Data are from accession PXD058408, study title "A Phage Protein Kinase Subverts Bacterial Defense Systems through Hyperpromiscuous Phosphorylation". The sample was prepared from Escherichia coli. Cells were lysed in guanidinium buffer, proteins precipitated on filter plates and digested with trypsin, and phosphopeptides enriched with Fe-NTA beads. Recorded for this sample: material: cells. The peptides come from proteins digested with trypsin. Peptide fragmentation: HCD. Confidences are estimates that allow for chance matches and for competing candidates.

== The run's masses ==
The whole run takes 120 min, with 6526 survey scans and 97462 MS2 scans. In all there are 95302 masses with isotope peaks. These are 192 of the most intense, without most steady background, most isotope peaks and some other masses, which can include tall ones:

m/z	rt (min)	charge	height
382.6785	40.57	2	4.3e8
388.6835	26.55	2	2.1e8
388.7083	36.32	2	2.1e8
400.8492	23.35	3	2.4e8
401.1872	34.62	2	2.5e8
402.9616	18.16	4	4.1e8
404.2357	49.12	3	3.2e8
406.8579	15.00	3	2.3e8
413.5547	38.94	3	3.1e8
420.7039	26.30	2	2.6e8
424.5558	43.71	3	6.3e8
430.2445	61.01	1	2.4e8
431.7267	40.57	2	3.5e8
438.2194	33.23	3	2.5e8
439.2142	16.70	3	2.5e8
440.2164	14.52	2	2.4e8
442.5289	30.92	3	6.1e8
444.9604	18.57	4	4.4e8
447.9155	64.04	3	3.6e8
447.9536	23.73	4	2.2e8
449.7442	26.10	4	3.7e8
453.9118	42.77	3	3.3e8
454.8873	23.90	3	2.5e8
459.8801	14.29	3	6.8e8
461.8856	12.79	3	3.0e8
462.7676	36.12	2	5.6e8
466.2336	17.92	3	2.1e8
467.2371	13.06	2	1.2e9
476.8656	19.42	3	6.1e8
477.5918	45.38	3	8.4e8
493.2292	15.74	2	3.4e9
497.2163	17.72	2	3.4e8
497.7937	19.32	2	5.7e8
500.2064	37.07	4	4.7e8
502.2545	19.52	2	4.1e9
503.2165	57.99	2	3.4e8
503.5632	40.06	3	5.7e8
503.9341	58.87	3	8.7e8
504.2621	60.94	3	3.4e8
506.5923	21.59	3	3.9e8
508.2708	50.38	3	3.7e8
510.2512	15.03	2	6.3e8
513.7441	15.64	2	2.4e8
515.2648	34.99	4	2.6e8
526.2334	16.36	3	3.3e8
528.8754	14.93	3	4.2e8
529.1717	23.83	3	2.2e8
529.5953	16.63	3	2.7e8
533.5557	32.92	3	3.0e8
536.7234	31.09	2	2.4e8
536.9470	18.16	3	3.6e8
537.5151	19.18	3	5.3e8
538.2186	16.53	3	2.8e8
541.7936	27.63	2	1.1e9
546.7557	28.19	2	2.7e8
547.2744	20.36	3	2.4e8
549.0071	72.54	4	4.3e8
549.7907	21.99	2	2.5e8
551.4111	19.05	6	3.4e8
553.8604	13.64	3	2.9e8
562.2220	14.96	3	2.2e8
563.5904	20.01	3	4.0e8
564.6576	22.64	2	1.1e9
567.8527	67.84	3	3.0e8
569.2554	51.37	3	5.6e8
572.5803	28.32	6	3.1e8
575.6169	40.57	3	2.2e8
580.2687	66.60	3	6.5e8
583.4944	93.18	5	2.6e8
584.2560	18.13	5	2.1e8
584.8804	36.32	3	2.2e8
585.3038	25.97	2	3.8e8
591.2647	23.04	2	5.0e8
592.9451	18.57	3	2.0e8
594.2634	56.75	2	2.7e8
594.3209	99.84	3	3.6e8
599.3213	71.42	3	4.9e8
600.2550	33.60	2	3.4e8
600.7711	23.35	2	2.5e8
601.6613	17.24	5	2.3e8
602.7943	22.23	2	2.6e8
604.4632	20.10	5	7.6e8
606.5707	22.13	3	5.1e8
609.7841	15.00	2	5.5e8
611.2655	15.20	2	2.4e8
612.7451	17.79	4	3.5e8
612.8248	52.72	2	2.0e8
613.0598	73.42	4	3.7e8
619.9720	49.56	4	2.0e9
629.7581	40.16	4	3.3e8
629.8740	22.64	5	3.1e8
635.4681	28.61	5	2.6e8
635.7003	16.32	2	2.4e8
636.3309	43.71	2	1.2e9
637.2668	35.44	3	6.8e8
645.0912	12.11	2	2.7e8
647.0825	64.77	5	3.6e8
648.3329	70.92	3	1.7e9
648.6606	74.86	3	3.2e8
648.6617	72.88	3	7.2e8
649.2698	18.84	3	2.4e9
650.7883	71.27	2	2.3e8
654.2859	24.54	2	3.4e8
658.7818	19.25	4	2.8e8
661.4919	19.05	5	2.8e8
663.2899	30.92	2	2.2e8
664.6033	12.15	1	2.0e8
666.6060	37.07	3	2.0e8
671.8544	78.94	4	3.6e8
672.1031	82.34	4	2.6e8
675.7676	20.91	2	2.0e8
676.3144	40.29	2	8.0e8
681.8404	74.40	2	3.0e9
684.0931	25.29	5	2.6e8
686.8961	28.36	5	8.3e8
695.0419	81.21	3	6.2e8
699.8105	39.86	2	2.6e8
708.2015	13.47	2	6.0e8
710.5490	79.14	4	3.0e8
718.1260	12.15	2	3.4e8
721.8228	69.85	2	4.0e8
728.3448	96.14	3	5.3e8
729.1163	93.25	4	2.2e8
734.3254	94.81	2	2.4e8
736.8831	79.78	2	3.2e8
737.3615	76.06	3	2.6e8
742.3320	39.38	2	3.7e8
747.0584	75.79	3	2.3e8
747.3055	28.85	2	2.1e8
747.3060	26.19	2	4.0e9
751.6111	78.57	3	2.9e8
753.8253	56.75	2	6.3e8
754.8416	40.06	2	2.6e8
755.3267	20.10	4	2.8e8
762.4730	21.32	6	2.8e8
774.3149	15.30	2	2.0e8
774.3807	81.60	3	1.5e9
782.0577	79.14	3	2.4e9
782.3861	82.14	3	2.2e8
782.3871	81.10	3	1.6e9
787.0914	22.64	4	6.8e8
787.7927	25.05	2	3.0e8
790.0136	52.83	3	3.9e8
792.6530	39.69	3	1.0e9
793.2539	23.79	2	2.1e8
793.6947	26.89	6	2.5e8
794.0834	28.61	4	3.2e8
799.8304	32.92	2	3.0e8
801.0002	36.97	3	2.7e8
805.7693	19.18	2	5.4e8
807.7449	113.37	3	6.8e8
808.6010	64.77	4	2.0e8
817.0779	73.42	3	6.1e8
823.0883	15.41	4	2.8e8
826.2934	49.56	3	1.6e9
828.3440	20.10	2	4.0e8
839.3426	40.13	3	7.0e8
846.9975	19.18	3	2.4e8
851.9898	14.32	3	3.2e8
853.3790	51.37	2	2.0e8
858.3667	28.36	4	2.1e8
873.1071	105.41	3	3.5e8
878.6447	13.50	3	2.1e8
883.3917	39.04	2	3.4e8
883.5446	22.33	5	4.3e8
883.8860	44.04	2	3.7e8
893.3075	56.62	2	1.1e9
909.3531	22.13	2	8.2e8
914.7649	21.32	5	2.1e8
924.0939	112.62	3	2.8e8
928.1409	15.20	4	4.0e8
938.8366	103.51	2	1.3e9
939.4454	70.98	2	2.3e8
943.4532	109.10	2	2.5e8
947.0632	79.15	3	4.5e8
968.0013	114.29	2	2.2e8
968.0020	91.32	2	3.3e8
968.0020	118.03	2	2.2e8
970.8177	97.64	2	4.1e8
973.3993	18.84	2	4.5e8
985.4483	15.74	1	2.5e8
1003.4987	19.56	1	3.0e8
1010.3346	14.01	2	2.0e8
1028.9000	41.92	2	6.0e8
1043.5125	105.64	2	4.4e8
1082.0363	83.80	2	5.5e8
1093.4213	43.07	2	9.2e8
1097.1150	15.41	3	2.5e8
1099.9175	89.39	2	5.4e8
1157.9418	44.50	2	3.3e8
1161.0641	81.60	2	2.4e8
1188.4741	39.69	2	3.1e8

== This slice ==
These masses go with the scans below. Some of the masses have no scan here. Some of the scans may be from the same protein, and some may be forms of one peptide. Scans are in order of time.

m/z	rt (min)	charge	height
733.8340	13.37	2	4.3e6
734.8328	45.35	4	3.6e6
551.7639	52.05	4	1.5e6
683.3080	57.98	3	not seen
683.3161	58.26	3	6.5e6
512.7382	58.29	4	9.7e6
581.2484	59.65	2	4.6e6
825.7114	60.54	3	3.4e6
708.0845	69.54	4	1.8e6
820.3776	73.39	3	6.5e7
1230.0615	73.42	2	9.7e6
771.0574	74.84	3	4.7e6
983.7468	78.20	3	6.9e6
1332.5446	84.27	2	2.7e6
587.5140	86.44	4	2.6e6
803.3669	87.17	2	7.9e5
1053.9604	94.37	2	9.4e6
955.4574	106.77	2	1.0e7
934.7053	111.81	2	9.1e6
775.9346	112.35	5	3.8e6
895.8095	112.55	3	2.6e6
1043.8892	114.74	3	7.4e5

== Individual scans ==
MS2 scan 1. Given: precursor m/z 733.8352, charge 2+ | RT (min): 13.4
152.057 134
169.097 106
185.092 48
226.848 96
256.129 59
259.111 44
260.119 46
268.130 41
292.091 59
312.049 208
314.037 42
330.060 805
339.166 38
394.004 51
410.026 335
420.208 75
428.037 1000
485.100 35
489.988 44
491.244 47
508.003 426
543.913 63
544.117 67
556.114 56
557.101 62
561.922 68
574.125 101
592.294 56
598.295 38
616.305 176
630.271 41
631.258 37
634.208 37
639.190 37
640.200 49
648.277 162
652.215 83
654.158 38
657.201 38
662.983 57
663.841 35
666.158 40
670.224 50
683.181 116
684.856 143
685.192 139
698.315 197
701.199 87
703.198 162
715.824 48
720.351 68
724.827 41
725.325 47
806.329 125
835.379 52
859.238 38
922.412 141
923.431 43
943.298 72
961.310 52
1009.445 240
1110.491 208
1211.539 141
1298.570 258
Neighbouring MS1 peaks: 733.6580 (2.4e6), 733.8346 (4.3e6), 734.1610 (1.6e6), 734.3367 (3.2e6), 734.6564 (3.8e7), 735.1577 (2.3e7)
What it could be:
- APSTTSSDQTASGEK (confidence 0.99)
Assignments: 1298.57 is y13, 1009.45 is y10, 1110.49 is y11, 698.32 is y14++, 1211.54 is y12, 922.41 is y9, 169.10 is b2, 420.21 is y4, 720.35 is y7, 256.13 is b3, 592.29 is y6, 835.38 is y8, 725.33 is prec-NH3++, 491.24 is y5, 724.83 is prec-H2O++, 339.17 is b4-H2O

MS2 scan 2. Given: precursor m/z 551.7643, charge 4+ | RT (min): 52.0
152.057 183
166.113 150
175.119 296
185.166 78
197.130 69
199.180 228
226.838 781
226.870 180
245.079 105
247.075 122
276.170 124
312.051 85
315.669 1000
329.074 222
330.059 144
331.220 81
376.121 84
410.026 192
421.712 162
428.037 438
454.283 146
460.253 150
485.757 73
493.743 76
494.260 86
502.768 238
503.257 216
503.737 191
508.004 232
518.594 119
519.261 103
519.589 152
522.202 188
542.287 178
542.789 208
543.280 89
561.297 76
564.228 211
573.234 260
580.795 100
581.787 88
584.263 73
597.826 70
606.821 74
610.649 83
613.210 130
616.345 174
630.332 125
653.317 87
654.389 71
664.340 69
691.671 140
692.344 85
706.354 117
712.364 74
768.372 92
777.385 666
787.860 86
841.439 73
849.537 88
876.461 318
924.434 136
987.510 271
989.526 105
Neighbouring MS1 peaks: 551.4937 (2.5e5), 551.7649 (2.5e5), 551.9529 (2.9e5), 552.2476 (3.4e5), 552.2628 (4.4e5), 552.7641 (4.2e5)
What it could be:
- MDEFKPEDELKPDPSDRR (confidence 0.99)
Assignments: 315.67 is y5++, 777.39 is y13++, 175.12 is y1, 421.71 is y7++, 166.11 is y2++, 691.67 is y17+++, 630.33 is y5, 247.08 is b2, 518.59 is y13+++, 768.37 is y13-H2O++, 653.32 is y16+++, 787.86 is b13++, 376.12 is b3, 331.22 is y2, 561.30 is y14+++, 606.82 is y10++, 485.76 is y8++, 841.44 is y14++, 597.83 is y10-H2O++, 664.34 is y11++

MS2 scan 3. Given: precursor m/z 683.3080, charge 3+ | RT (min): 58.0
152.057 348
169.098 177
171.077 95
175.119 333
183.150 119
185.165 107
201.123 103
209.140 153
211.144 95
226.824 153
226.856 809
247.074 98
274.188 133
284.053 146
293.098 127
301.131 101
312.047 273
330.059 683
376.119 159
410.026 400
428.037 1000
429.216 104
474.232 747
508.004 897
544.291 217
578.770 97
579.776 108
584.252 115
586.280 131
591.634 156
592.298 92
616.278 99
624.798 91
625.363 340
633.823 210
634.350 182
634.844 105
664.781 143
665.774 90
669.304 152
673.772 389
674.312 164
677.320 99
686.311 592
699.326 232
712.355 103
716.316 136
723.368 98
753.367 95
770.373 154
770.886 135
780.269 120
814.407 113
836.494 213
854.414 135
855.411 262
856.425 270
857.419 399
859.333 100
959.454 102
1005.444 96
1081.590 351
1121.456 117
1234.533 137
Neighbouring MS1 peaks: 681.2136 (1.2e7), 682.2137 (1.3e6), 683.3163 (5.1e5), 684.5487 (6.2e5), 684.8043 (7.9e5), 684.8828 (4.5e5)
Against scan 2, the neutral mass is about 156.13 Da lighter. The peaks in common include that scan's b2, b3 and y1. Moved by the same mass, divided by the ion's charge: scan 2's y11++ to 586.28 (y10++ here), y13++ to 699.33 (y12++ here).
What it could be:
- MDEFKPEDELKPDPSDR (confidence 0.90)
Assignments: 474.23 is y4, 686.31 is y6, 175.12 is y1, 699.33 is y12++, 376.12 is b3, 1234.53 is b10, 586.28 is y10++, 1121.46 is b9, 814.41 is y7, 677.32 is prec-H2O+++, 247.07 is b2

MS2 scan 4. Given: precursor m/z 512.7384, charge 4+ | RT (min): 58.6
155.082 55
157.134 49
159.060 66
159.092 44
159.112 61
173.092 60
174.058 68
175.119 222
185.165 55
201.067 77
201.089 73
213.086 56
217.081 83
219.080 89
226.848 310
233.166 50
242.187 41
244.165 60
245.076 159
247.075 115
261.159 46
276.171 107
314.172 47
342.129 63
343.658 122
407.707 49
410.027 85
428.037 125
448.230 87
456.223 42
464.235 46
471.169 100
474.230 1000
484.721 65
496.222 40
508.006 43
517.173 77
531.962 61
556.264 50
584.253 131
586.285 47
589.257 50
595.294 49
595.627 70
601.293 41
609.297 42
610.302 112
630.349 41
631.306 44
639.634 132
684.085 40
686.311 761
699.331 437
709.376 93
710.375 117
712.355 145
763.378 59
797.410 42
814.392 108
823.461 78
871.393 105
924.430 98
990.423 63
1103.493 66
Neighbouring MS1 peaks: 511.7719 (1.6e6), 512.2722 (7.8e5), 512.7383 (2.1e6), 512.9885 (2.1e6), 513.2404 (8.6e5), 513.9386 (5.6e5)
Same neutral mass as scan 3, at another charge. The peaks in common include scan 3's b2, y1, y4, y6, y10++ and y12++.
What it could be:
- MDEFKPEDELKPDPSDR (confidence 0.99)
Assignments: 474.23 is y4, 686.31 is y6, 699.33 is y12++, 175.12 is y1, 245.08 is internal DE, 712.36 is internal PEDELK, 639.63 is y16+++, 584.25 is internal PEDEL, 343.66 is y6++, 247.08 is b2, 276.17 is internal FK, 871.39 is b15-NH3++, 471.17 is internal PEDE, 219.08 is a2, 217.08 is internal DE-CO, 342.13 is internal PED, 763.38 is y13++, 213.09 is internal PD, 589.26 is y5, 407.71 is y7++, 586.29 is y10++, 456.22 is y4-H2O, 601.29 is y15+++, 242.19 is internal LK

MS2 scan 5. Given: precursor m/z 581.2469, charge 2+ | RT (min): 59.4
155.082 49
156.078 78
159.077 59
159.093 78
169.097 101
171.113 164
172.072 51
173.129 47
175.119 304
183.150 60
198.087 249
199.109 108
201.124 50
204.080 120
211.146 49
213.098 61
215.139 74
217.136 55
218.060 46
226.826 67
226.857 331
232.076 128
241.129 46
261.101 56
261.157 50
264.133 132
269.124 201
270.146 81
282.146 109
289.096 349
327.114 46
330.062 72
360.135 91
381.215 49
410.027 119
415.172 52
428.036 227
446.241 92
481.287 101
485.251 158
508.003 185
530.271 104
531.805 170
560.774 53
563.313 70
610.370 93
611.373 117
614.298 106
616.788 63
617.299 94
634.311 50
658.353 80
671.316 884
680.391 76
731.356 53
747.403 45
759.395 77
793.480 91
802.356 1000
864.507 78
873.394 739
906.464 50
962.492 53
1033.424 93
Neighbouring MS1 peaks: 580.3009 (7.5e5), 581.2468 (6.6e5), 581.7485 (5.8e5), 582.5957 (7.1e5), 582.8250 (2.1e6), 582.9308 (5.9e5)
What it could be:
- AGC[Carbamidomethyl]AMGEYFR (confidence 0.99)
Assignments: 802.36 is y6, 671.32 is y5, 873.39 is y7, 289.10 is b3, 175.12 is y1, 485.25 is y3, 232.08 is internal C[Carbamidomethyl]A, 204.08 is internal C[Carbamidomethyl]A-CO, 614.30 is y4, 1033.42 is y8, 360.14 is b4, 261.10 is a3, 218.06 is internal GC[Carbamidomethyl]

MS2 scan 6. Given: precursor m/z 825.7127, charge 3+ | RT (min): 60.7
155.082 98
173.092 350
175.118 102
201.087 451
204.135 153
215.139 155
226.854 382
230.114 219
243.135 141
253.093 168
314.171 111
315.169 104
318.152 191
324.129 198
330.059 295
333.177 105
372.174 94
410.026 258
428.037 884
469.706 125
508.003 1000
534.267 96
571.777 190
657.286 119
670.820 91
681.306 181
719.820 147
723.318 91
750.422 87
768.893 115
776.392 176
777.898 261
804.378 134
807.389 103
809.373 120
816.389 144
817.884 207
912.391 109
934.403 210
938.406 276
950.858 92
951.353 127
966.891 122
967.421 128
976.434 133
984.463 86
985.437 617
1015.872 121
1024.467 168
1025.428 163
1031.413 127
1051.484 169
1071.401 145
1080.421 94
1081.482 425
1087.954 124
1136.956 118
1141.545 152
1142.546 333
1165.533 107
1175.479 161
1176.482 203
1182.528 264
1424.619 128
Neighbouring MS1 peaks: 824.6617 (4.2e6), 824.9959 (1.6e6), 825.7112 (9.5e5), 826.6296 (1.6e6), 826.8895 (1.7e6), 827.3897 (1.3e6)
What it could be:
- DHAPLM[Oxidation]QEINQTGGYNDEIEGK (confidence 0.99)
Assignments: 1081.48 is y10, 938.41 is b8, 1182.53 is y11, 324.13 is b3, 681.31 is b6, 1051.48 is b9, 1024.47 is y9, 253.09 is b2, 204.14 is y2, 804.38 is y7, 1424.62 is y13, 469.71 is b8++, 809.37 is b7, 1165.53 is b10, 333.18 is y3, 315.17 is y3-H2O, 534.27 is b5, 372.17 is internal EIE

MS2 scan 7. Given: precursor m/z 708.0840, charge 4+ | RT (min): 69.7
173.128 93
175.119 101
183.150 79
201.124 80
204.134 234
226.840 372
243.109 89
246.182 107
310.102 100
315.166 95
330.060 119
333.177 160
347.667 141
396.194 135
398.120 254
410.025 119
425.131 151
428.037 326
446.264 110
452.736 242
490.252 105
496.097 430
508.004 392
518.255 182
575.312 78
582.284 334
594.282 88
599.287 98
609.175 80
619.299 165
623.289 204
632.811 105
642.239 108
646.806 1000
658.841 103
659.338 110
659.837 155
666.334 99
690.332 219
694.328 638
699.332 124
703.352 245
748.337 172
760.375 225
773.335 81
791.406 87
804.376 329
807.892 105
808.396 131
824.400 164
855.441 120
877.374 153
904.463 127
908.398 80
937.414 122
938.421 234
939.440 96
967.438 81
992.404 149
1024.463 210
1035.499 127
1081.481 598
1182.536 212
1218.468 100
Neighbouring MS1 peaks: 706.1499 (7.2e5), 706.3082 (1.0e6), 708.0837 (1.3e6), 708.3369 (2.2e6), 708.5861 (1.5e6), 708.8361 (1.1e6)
Compared with scan 6, this peptide measures about 354.19 Da heavier. Shared peaks include that scan's y2, y3, y7, y9, y10 and y11. Moved by the same mass, divided by the ion's charge: that scan's b6 to 1035.50 (b9 here), b8++ to 646.81 (b11++ here).
What it could be:
- VDRDHAPLMQEINQTGGYNDEIEGK (confidence 0.99)
Assignments: 646.81 is b11++, 694.33 is b6, 1081.48 is y10, 582.28 is b10++, 804.38 is y7, 703.35 is b12++, 452.74 is b8++, 204.13 is y2, 760.38 is b13++, 690.33 is y6, 1182.54 is y11, 1024.46 is y9, 623.29 is b5, 518.26 is b9++, 824.40 is b14++, 333.18 is y3, 347.67 is b6++, 396.19 is b7++, 1035.50 is b9, 904.46 is b8, 446.26 is y4, 666.33 is a6, 599.29 is internal PLMQE, 315.17 is y3-H2O, 243.11 is internal NQ, 967.44 is y8

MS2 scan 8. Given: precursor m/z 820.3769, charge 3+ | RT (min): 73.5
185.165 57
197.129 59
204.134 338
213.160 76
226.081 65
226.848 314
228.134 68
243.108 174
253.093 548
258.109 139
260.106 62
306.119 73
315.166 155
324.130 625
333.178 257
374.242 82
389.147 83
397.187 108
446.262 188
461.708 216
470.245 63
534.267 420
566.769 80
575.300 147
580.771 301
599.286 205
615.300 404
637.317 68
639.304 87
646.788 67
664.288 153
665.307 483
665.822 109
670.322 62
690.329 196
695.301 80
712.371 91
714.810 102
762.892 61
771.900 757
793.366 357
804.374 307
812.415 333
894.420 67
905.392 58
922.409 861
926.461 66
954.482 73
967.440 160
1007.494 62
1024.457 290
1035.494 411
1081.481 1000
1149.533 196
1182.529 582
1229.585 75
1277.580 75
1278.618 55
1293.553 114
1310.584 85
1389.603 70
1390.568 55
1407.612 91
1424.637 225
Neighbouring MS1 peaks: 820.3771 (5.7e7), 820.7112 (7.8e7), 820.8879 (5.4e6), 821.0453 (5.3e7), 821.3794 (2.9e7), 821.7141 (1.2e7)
Relative to scan 6, this peptide measures about 16.01 Da lighter. Recurring here: that scan's b5, y2, y3, y7, y9, y10, y11 and y13. Shifted by that mass, divided by the ion's charge: scan 6's b6 to 665.31, b7 to 793.37, b8 to 922.41, b8++ to 461.71, b9 to 1035.49.
What it could be:
- DHAPLMQEINQTGGYNDEIEGK (confidence 0.99)
Assignments: 1081.48 is y10, 922.41 is b8, 324.13 is b3, 1182.53 is y11, 253.09 is b2, 665.31 is b6, 534.27 is b5, 1035.49 is b9, 793.37 is b7, 204.13 is y2, 804.37 is y7, 1024.46 is y9, 333.18 is y3, 1424.64 is y13, 461.71 is b8++, 599.29 is internal PLMQE, 690.33 is y6, 1149.53 is b10, 446.26 is y4, 243.11 is internal NQ, 967.44 is y8, 315.17 is y3-H2O, 575.30 is y5, 258.11 is internal QE, 1293.55 is y12-NH3, 397.19 is b7++, 712.37 is internal PLMQEI, 1407.61 is y13-NH3, 639.30 is b11++, 1310.58 is y12, 389.15 is internal MQE, 306.12 is b3-H2O, 637.32 is a6, 228.13 is internal IN, 646.79 is y12-H2O++, 470.25 is internal PLMQ, 260.11 is internal MQ, 1007.49 is a9

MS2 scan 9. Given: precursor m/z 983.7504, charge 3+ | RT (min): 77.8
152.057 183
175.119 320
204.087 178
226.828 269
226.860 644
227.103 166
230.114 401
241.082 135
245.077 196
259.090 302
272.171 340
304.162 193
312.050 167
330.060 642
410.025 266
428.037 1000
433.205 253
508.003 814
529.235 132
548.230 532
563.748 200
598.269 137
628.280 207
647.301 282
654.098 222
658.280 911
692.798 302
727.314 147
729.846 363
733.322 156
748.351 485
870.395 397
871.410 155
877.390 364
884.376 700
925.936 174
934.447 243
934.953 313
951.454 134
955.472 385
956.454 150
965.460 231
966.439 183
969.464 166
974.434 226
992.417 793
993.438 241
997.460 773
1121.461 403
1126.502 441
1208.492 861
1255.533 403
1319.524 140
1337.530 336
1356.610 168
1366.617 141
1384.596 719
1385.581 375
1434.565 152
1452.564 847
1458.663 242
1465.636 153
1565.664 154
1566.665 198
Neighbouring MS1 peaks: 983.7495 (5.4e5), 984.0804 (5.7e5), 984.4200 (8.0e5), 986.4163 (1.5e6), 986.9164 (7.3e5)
What it could be:
- ERNEEPEIEEEIDESEDETVDEER (confidence 0.99)
Assignments: 658.28 is b5, 1208.49 is y10, 1452.56 is y12, 992.42 is y8, 997.46 is b8, 1384.60 is b11, 884.38 is b7, 548.23 is y4, 748.35 is y6, 1126.50 is b9, 1121.46 is y9, 877.39 is y7, 1337.53 is y11, 175.12 is y1, 692.80 is b11++, 647.30 is y5, 433.21 is y3, 628.28 is b10++, 245.08 is internal DE, 304.16 is y2, 227.10 is internal EP, 969.46 is a8, 727.31 is internal PEIEEE, 1319.52 is y11-H2O, 598.27 is internal PEIEE, 529.24 is b4

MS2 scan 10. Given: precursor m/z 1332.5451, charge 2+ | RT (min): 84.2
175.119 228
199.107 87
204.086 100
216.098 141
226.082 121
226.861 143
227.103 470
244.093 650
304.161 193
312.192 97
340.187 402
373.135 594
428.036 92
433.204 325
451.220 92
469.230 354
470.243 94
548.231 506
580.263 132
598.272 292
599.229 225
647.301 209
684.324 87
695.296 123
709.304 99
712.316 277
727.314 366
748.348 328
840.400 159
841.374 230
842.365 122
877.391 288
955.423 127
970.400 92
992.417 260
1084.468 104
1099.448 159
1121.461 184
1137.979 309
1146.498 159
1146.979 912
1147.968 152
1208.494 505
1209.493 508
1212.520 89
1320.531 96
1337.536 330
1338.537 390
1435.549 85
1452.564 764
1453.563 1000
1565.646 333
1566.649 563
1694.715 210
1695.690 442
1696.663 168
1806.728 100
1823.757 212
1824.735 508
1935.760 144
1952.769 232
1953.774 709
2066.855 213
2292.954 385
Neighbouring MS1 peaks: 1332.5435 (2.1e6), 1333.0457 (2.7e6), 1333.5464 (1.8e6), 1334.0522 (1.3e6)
Against scan 9, the neutral mass is about 285.15 Da lighter. Recurring here: that scan's y5, y6, y7, y8, y9, y10, y11 and y12. Shifted by that mass: that scan's b5 to 373.14 (b3 here), b7 to 599.23 (b5 here), b8 to 712.32 (b6 here), b11 to 1099.45 (b9 here).
What it could be:
- NEEPEIEEEIDESEDETVDEER (confidence 0.99)
Assignments: 1453.56 is y12 13C, 1452.56 is y12, 244.09 is b2, 373.14 is b3, 1566.65 is y13 13C, 1209.49 is y10 13C, 548.23 is y4, 1208.49 is y10, 227.10 is internal EP, 340.19 is internal PEI, 1338.54 is y11 13C, 727.31 is internal PEIEEE, 469.23 is internal EPEI, 1565.65 is y13, 1337.54 is y11, 748.35 is y6, 433.20 is y3, 598.27 is internal PEIEE, 877.39 is y7, 712.32 is b6, 992.42 is y8, 1952.77 is y16, 175.12 is y1, 599.23 is b5, 647.30 is y5, 304.16 is y2, 1121.46 is y9, 1099.45 is b9, 1935.76 is y16-NH3, 216.10 is a2, 695.30 is b6-NH3, 226.08 is b2-H2O, 970.40 is b8, 1212.52 is b10, 199.11 is internal EP-CO, 684.32 is a6, 1435.55 is y12-NH3

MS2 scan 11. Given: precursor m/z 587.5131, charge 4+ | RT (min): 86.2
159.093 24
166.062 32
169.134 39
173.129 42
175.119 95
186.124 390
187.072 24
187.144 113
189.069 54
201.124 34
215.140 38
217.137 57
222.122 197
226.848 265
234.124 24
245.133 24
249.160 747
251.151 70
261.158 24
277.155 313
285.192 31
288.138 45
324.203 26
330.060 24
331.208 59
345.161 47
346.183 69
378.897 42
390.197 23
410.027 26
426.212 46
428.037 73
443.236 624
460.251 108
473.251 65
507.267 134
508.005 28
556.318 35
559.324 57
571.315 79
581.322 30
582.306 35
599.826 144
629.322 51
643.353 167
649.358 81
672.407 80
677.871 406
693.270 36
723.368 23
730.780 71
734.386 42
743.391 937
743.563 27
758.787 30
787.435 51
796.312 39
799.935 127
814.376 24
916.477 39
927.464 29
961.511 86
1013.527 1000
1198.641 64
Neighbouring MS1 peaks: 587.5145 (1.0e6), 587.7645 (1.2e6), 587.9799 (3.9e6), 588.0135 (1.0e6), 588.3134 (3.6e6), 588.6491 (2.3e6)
What it could be:
- IHGLADC[Glutathione]MQGEMISLPGNR (confidence 0.35)
- something unlisted (confidence 0.65)
Assignments: 443.24 is y4, 222.12 is y4++, 643.35 is y6, 175.12 is y1, 730.78 is b11++, 251.15 is b2, 346.18 is y3, 426.21 is y4-NH3, 796.31 is b12++, 556.32 is y5

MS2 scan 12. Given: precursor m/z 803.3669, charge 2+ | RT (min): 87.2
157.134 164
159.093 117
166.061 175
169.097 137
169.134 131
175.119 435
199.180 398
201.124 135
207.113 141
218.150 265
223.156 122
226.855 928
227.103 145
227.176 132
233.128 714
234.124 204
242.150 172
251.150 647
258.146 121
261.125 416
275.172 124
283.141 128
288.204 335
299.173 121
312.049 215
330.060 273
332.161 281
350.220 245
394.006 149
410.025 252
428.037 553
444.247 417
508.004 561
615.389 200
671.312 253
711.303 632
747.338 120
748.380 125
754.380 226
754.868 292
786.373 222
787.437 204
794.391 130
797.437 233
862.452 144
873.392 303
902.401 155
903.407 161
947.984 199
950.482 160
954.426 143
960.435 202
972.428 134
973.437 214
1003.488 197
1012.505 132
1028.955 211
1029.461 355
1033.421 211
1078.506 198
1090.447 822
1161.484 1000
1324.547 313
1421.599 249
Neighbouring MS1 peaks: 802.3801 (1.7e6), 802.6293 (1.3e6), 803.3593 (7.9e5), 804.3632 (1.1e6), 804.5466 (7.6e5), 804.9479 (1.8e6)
Against scan 5, the neutral mass is about 444.24 Da heavier. Shared peaks include scan 5's y1, y5, y7 and y8.
What it could be:
- LAPYAGC[Carbamidomethyl]AMGEYFR (confidence 0.99)
Assignments: 1161.48 is y10, 1090.45 is y9, 711.30 is y12++, 175.12 is y1, 1324.55 is y11, 873.39 is y7, 332.16 is internal APY, 671.31 is y5, 1421.60 is y12, 1033.42 is y8, 157.13 is a2

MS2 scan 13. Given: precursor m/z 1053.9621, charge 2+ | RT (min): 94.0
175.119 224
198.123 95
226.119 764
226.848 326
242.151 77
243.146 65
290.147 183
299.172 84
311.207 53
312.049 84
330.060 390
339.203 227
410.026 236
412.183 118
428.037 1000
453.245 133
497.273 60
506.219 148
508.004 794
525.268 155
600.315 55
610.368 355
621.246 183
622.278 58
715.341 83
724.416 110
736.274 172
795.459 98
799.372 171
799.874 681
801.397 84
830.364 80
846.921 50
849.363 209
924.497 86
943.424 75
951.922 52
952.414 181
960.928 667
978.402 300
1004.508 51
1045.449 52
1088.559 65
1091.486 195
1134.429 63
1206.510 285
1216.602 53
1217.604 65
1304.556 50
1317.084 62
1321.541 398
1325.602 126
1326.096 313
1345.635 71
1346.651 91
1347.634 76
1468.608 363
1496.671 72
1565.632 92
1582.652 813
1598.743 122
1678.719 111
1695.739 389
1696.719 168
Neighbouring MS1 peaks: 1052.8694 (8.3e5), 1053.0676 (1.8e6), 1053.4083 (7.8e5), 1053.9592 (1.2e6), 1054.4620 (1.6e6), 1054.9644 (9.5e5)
What it could be:
- GEPQINFDDIELDDTDDR (confidence 0.99)
Assignments: 1582.65 is y13, 226.12 is internal PQ, 960.93 is y16++, 1321.54 is y11, 1695.74 is y14, 1468.61 is y12, 978.40 is y8, 1206.51 is y10, 339.20 is internal PQI, 175.12 is y1, 849.36 is y7, 1091.49 is y9, 621.25 is y5, 290.15 is y2, 952.41 is y16-NH3++, 736.27 is y6, 525.27 is b5, 506.22 is y4, 453.25 is internal PQIN, 412.18 is b4, 1678.72 is y14-NH3, 198.12 is internal PQ-CO, 1565.63 is y13-NH3, 715.34 is internal PQINFD, 242.15 is internal QI, 497.27 is a5, 622.28 is b6-NH3, 600.32 is internal PQINF, 951.92 is y16-H2O++, 1045.45 is prec-NH3++

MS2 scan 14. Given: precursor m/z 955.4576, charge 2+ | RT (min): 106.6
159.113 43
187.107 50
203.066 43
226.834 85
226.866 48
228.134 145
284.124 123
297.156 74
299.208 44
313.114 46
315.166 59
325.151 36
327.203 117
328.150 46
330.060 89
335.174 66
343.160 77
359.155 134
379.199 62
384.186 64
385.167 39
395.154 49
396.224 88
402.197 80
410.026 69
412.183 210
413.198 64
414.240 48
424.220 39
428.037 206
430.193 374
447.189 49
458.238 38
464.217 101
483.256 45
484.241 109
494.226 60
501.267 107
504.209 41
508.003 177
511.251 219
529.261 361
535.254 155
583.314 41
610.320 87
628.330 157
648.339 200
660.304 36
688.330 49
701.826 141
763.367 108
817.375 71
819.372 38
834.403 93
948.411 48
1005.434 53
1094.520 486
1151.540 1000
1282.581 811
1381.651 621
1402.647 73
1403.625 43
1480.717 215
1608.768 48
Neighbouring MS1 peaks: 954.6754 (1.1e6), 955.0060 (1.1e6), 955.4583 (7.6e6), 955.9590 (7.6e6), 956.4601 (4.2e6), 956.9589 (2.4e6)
What it could be:
- DSVGAVVMGPYADLAEGMK (confidence 0.99)
Assignments: 1151.54 is y11, 1282.58 is y12, 1381.65 is y13, 1094.52 is y10, 430.19 is b5, 529.26 is b6, 511.25 is b6-H2O, 1480.72 is y14, 412.18 is b5-H2O, 648.34 is y6, 628.33 is b7, 535.25 is y5, 228.13 is internal VGA, 359.16 is b4, 284.12 is b3-H2O, 327.20 is internal VGAV, 763.37 is y7, 501.27 is a6, 464.22 is y4, 834.40 is y8, 610.32 is b7-H2O, 402.20 is a5, 817.38 is y8-NH3, 335.17 is y3, 315.17 is internal SVGA, 187.11 is internal SV, 447.19 is y4-NH3, 1608.77 is y16, 159.11 is internal SV-CO, 203.07 is b2

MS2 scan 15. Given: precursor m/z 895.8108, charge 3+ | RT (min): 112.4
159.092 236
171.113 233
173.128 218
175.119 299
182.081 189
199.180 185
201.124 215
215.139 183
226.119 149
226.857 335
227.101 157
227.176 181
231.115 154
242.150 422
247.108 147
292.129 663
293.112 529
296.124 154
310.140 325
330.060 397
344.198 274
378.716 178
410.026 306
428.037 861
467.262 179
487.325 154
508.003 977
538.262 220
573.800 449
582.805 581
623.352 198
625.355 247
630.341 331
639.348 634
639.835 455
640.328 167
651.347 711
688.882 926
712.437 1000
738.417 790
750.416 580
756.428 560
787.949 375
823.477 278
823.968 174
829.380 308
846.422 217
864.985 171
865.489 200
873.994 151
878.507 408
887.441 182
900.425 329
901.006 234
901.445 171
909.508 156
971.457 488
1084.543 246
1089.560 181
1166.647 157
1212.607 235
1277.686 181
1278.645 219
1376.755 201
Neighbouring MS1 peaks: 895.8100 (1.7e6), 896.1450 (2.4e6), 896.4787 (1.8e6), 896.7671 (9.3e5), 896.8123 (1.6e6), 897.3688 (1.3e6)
What it could be:
- KLEEHGALANTIVVVATASESAALQY (confidence 0.90)
Assignments: 688.88 is b13++, 738.42 is b14++, 292.13 is y2-H2O, 639.35 is b12++, 582.81 is b11++, 293.11 is y2-NH3, 573.80 is b11-H2O++, 242.15 is internal GAL, 787.95 is b15++, 630.34 is b12-H2O++, 310.14 is y2, 823.48 is b16++, 901.01 is b18-NH3++, 1376.76 is b13, 865.49 is b17-H2O++ 13C, 182.08 is y1, 1277.69 is b12, 864.99 is b17-H2O++, 909.51 is b18++, 873.99 is b17++

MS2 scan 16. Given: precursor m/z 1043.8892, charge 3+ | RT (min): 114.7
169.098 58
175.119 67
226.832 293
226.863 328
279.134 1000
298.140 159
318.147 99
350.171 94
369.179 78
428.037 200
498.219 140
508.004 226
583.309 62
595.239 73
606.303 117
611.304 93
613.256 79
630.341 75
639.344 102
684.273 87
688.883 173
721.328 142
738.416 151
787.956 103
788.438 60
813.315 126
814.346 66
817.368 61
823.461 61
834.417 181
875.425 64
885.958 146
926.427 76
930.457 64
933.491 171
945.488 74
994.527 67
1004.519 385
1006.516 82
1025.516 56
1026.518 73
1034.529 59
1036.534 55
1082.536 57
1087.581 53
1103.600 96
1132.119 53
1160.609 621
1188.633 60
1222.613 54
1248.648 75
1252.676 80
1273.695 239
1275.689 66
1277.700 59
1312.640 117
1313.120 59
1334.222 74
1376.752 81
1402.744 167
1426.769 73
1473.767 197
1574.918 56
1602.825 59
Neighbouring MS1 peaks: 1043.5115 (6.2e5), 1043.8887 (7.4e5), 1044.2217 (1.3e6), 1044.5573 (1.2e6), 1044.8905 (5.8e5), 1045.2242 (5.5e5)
Compared with scan 15, the neutral mass is about 444.24 Da heavier. Recurring here: scan 15's b12, b12++, b13, b13++, b14++, b15++ and b16++.
What it could be:
- KLEEHGALANTIVVVATASESAALQYLAPY (confidence 0.90)
Assignments: 279.13 is y2, 688.88 is b13++, 738.42 is b14++, 1312.64 is y12, 787.96 is b15++, 639.34 is b12++, 350.17 is y3, 1376.75 is b13, 1252.68 is b25++, 630.34 is b12-H2O++, 1334.22 is b26++, 823.46 is b16++, 1188.63 is b24++, 1277.70 is b12, 1574.92 is b15, 1132.12 is b23++, 1087.58 is b22-H2O++

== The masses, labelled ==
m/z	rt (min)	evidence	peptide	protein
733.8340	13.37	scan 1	APSTTSSDQTASGEK	damX
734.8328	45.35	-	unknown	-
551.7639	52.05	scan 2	MDEFKPEDELKPDPSDRR	damX
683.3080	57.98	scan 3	MDEFKPEDELKPDPSDR	damX
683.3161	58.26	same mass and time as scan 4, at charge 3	MDEFKPEDELKPDPSDR	damX
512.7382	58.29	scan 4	MDEFKPEDELKPDPSDR	damX
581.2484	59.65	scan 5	AGC[Carbamidomethyl]AMGEYFR	atpA
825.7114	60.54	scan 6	DHAPLM[Oxidation]QEINQTGGYNDEIEGK	atpA
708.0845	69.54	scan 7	VDRDHAPLMQEINQTGGYNDEIEGK	atpA
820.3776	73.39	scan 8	DHAPLMQEINQTGGYNDEIEGK	atpA
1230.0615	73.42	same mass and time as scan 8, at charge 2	DHAPLMQEINQTGGYNDEIEGK	atpA
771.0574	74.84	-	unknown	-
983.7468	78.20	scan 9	ERNEEPEIEEEIDESEDETVDEER	damX
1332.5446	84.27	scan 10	NEEPEIEEEIDESEDETVDEER	damX
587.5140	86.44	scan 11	IHGLADC[Glutathione]MQGEMISLPGNR (only a guess)	atpA, if the peptide is right
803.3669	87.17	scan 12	LAPYAGC[Carbamidomethyl]AMGEYFR	atpA
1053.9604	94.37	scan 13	GEPQINFDDIELDDTDDR	damX
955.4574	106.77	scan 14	DSVGAVVMGPYADLAEGMK	atpA
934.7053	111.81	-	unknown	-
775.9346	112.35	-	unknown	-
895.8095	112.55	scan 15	KLEEHGALANTIVVVATASESAALQY	atpA
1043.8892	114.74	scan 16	KLEEHGALANTIVVVATASESAALQYLAPY	atpA

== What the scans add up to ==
- Scans 1, 2, 3, 4, 9, 10 and 13: 6 peptides of Cell division protein DamX (damX, P11557). These scans cover residues 1-18, 35-52, 60-83 and 126-140 of its 428 residues.
- Scans 5, 6, 7, 8, 12, 14, 15 and 16: 7 peptides of ATP synthase subunit alpha (atpA, P0ABB2). These scans cover residues 69-87, 211-250 and 475-499 of its 513 residues. Scan 11 may belong here too.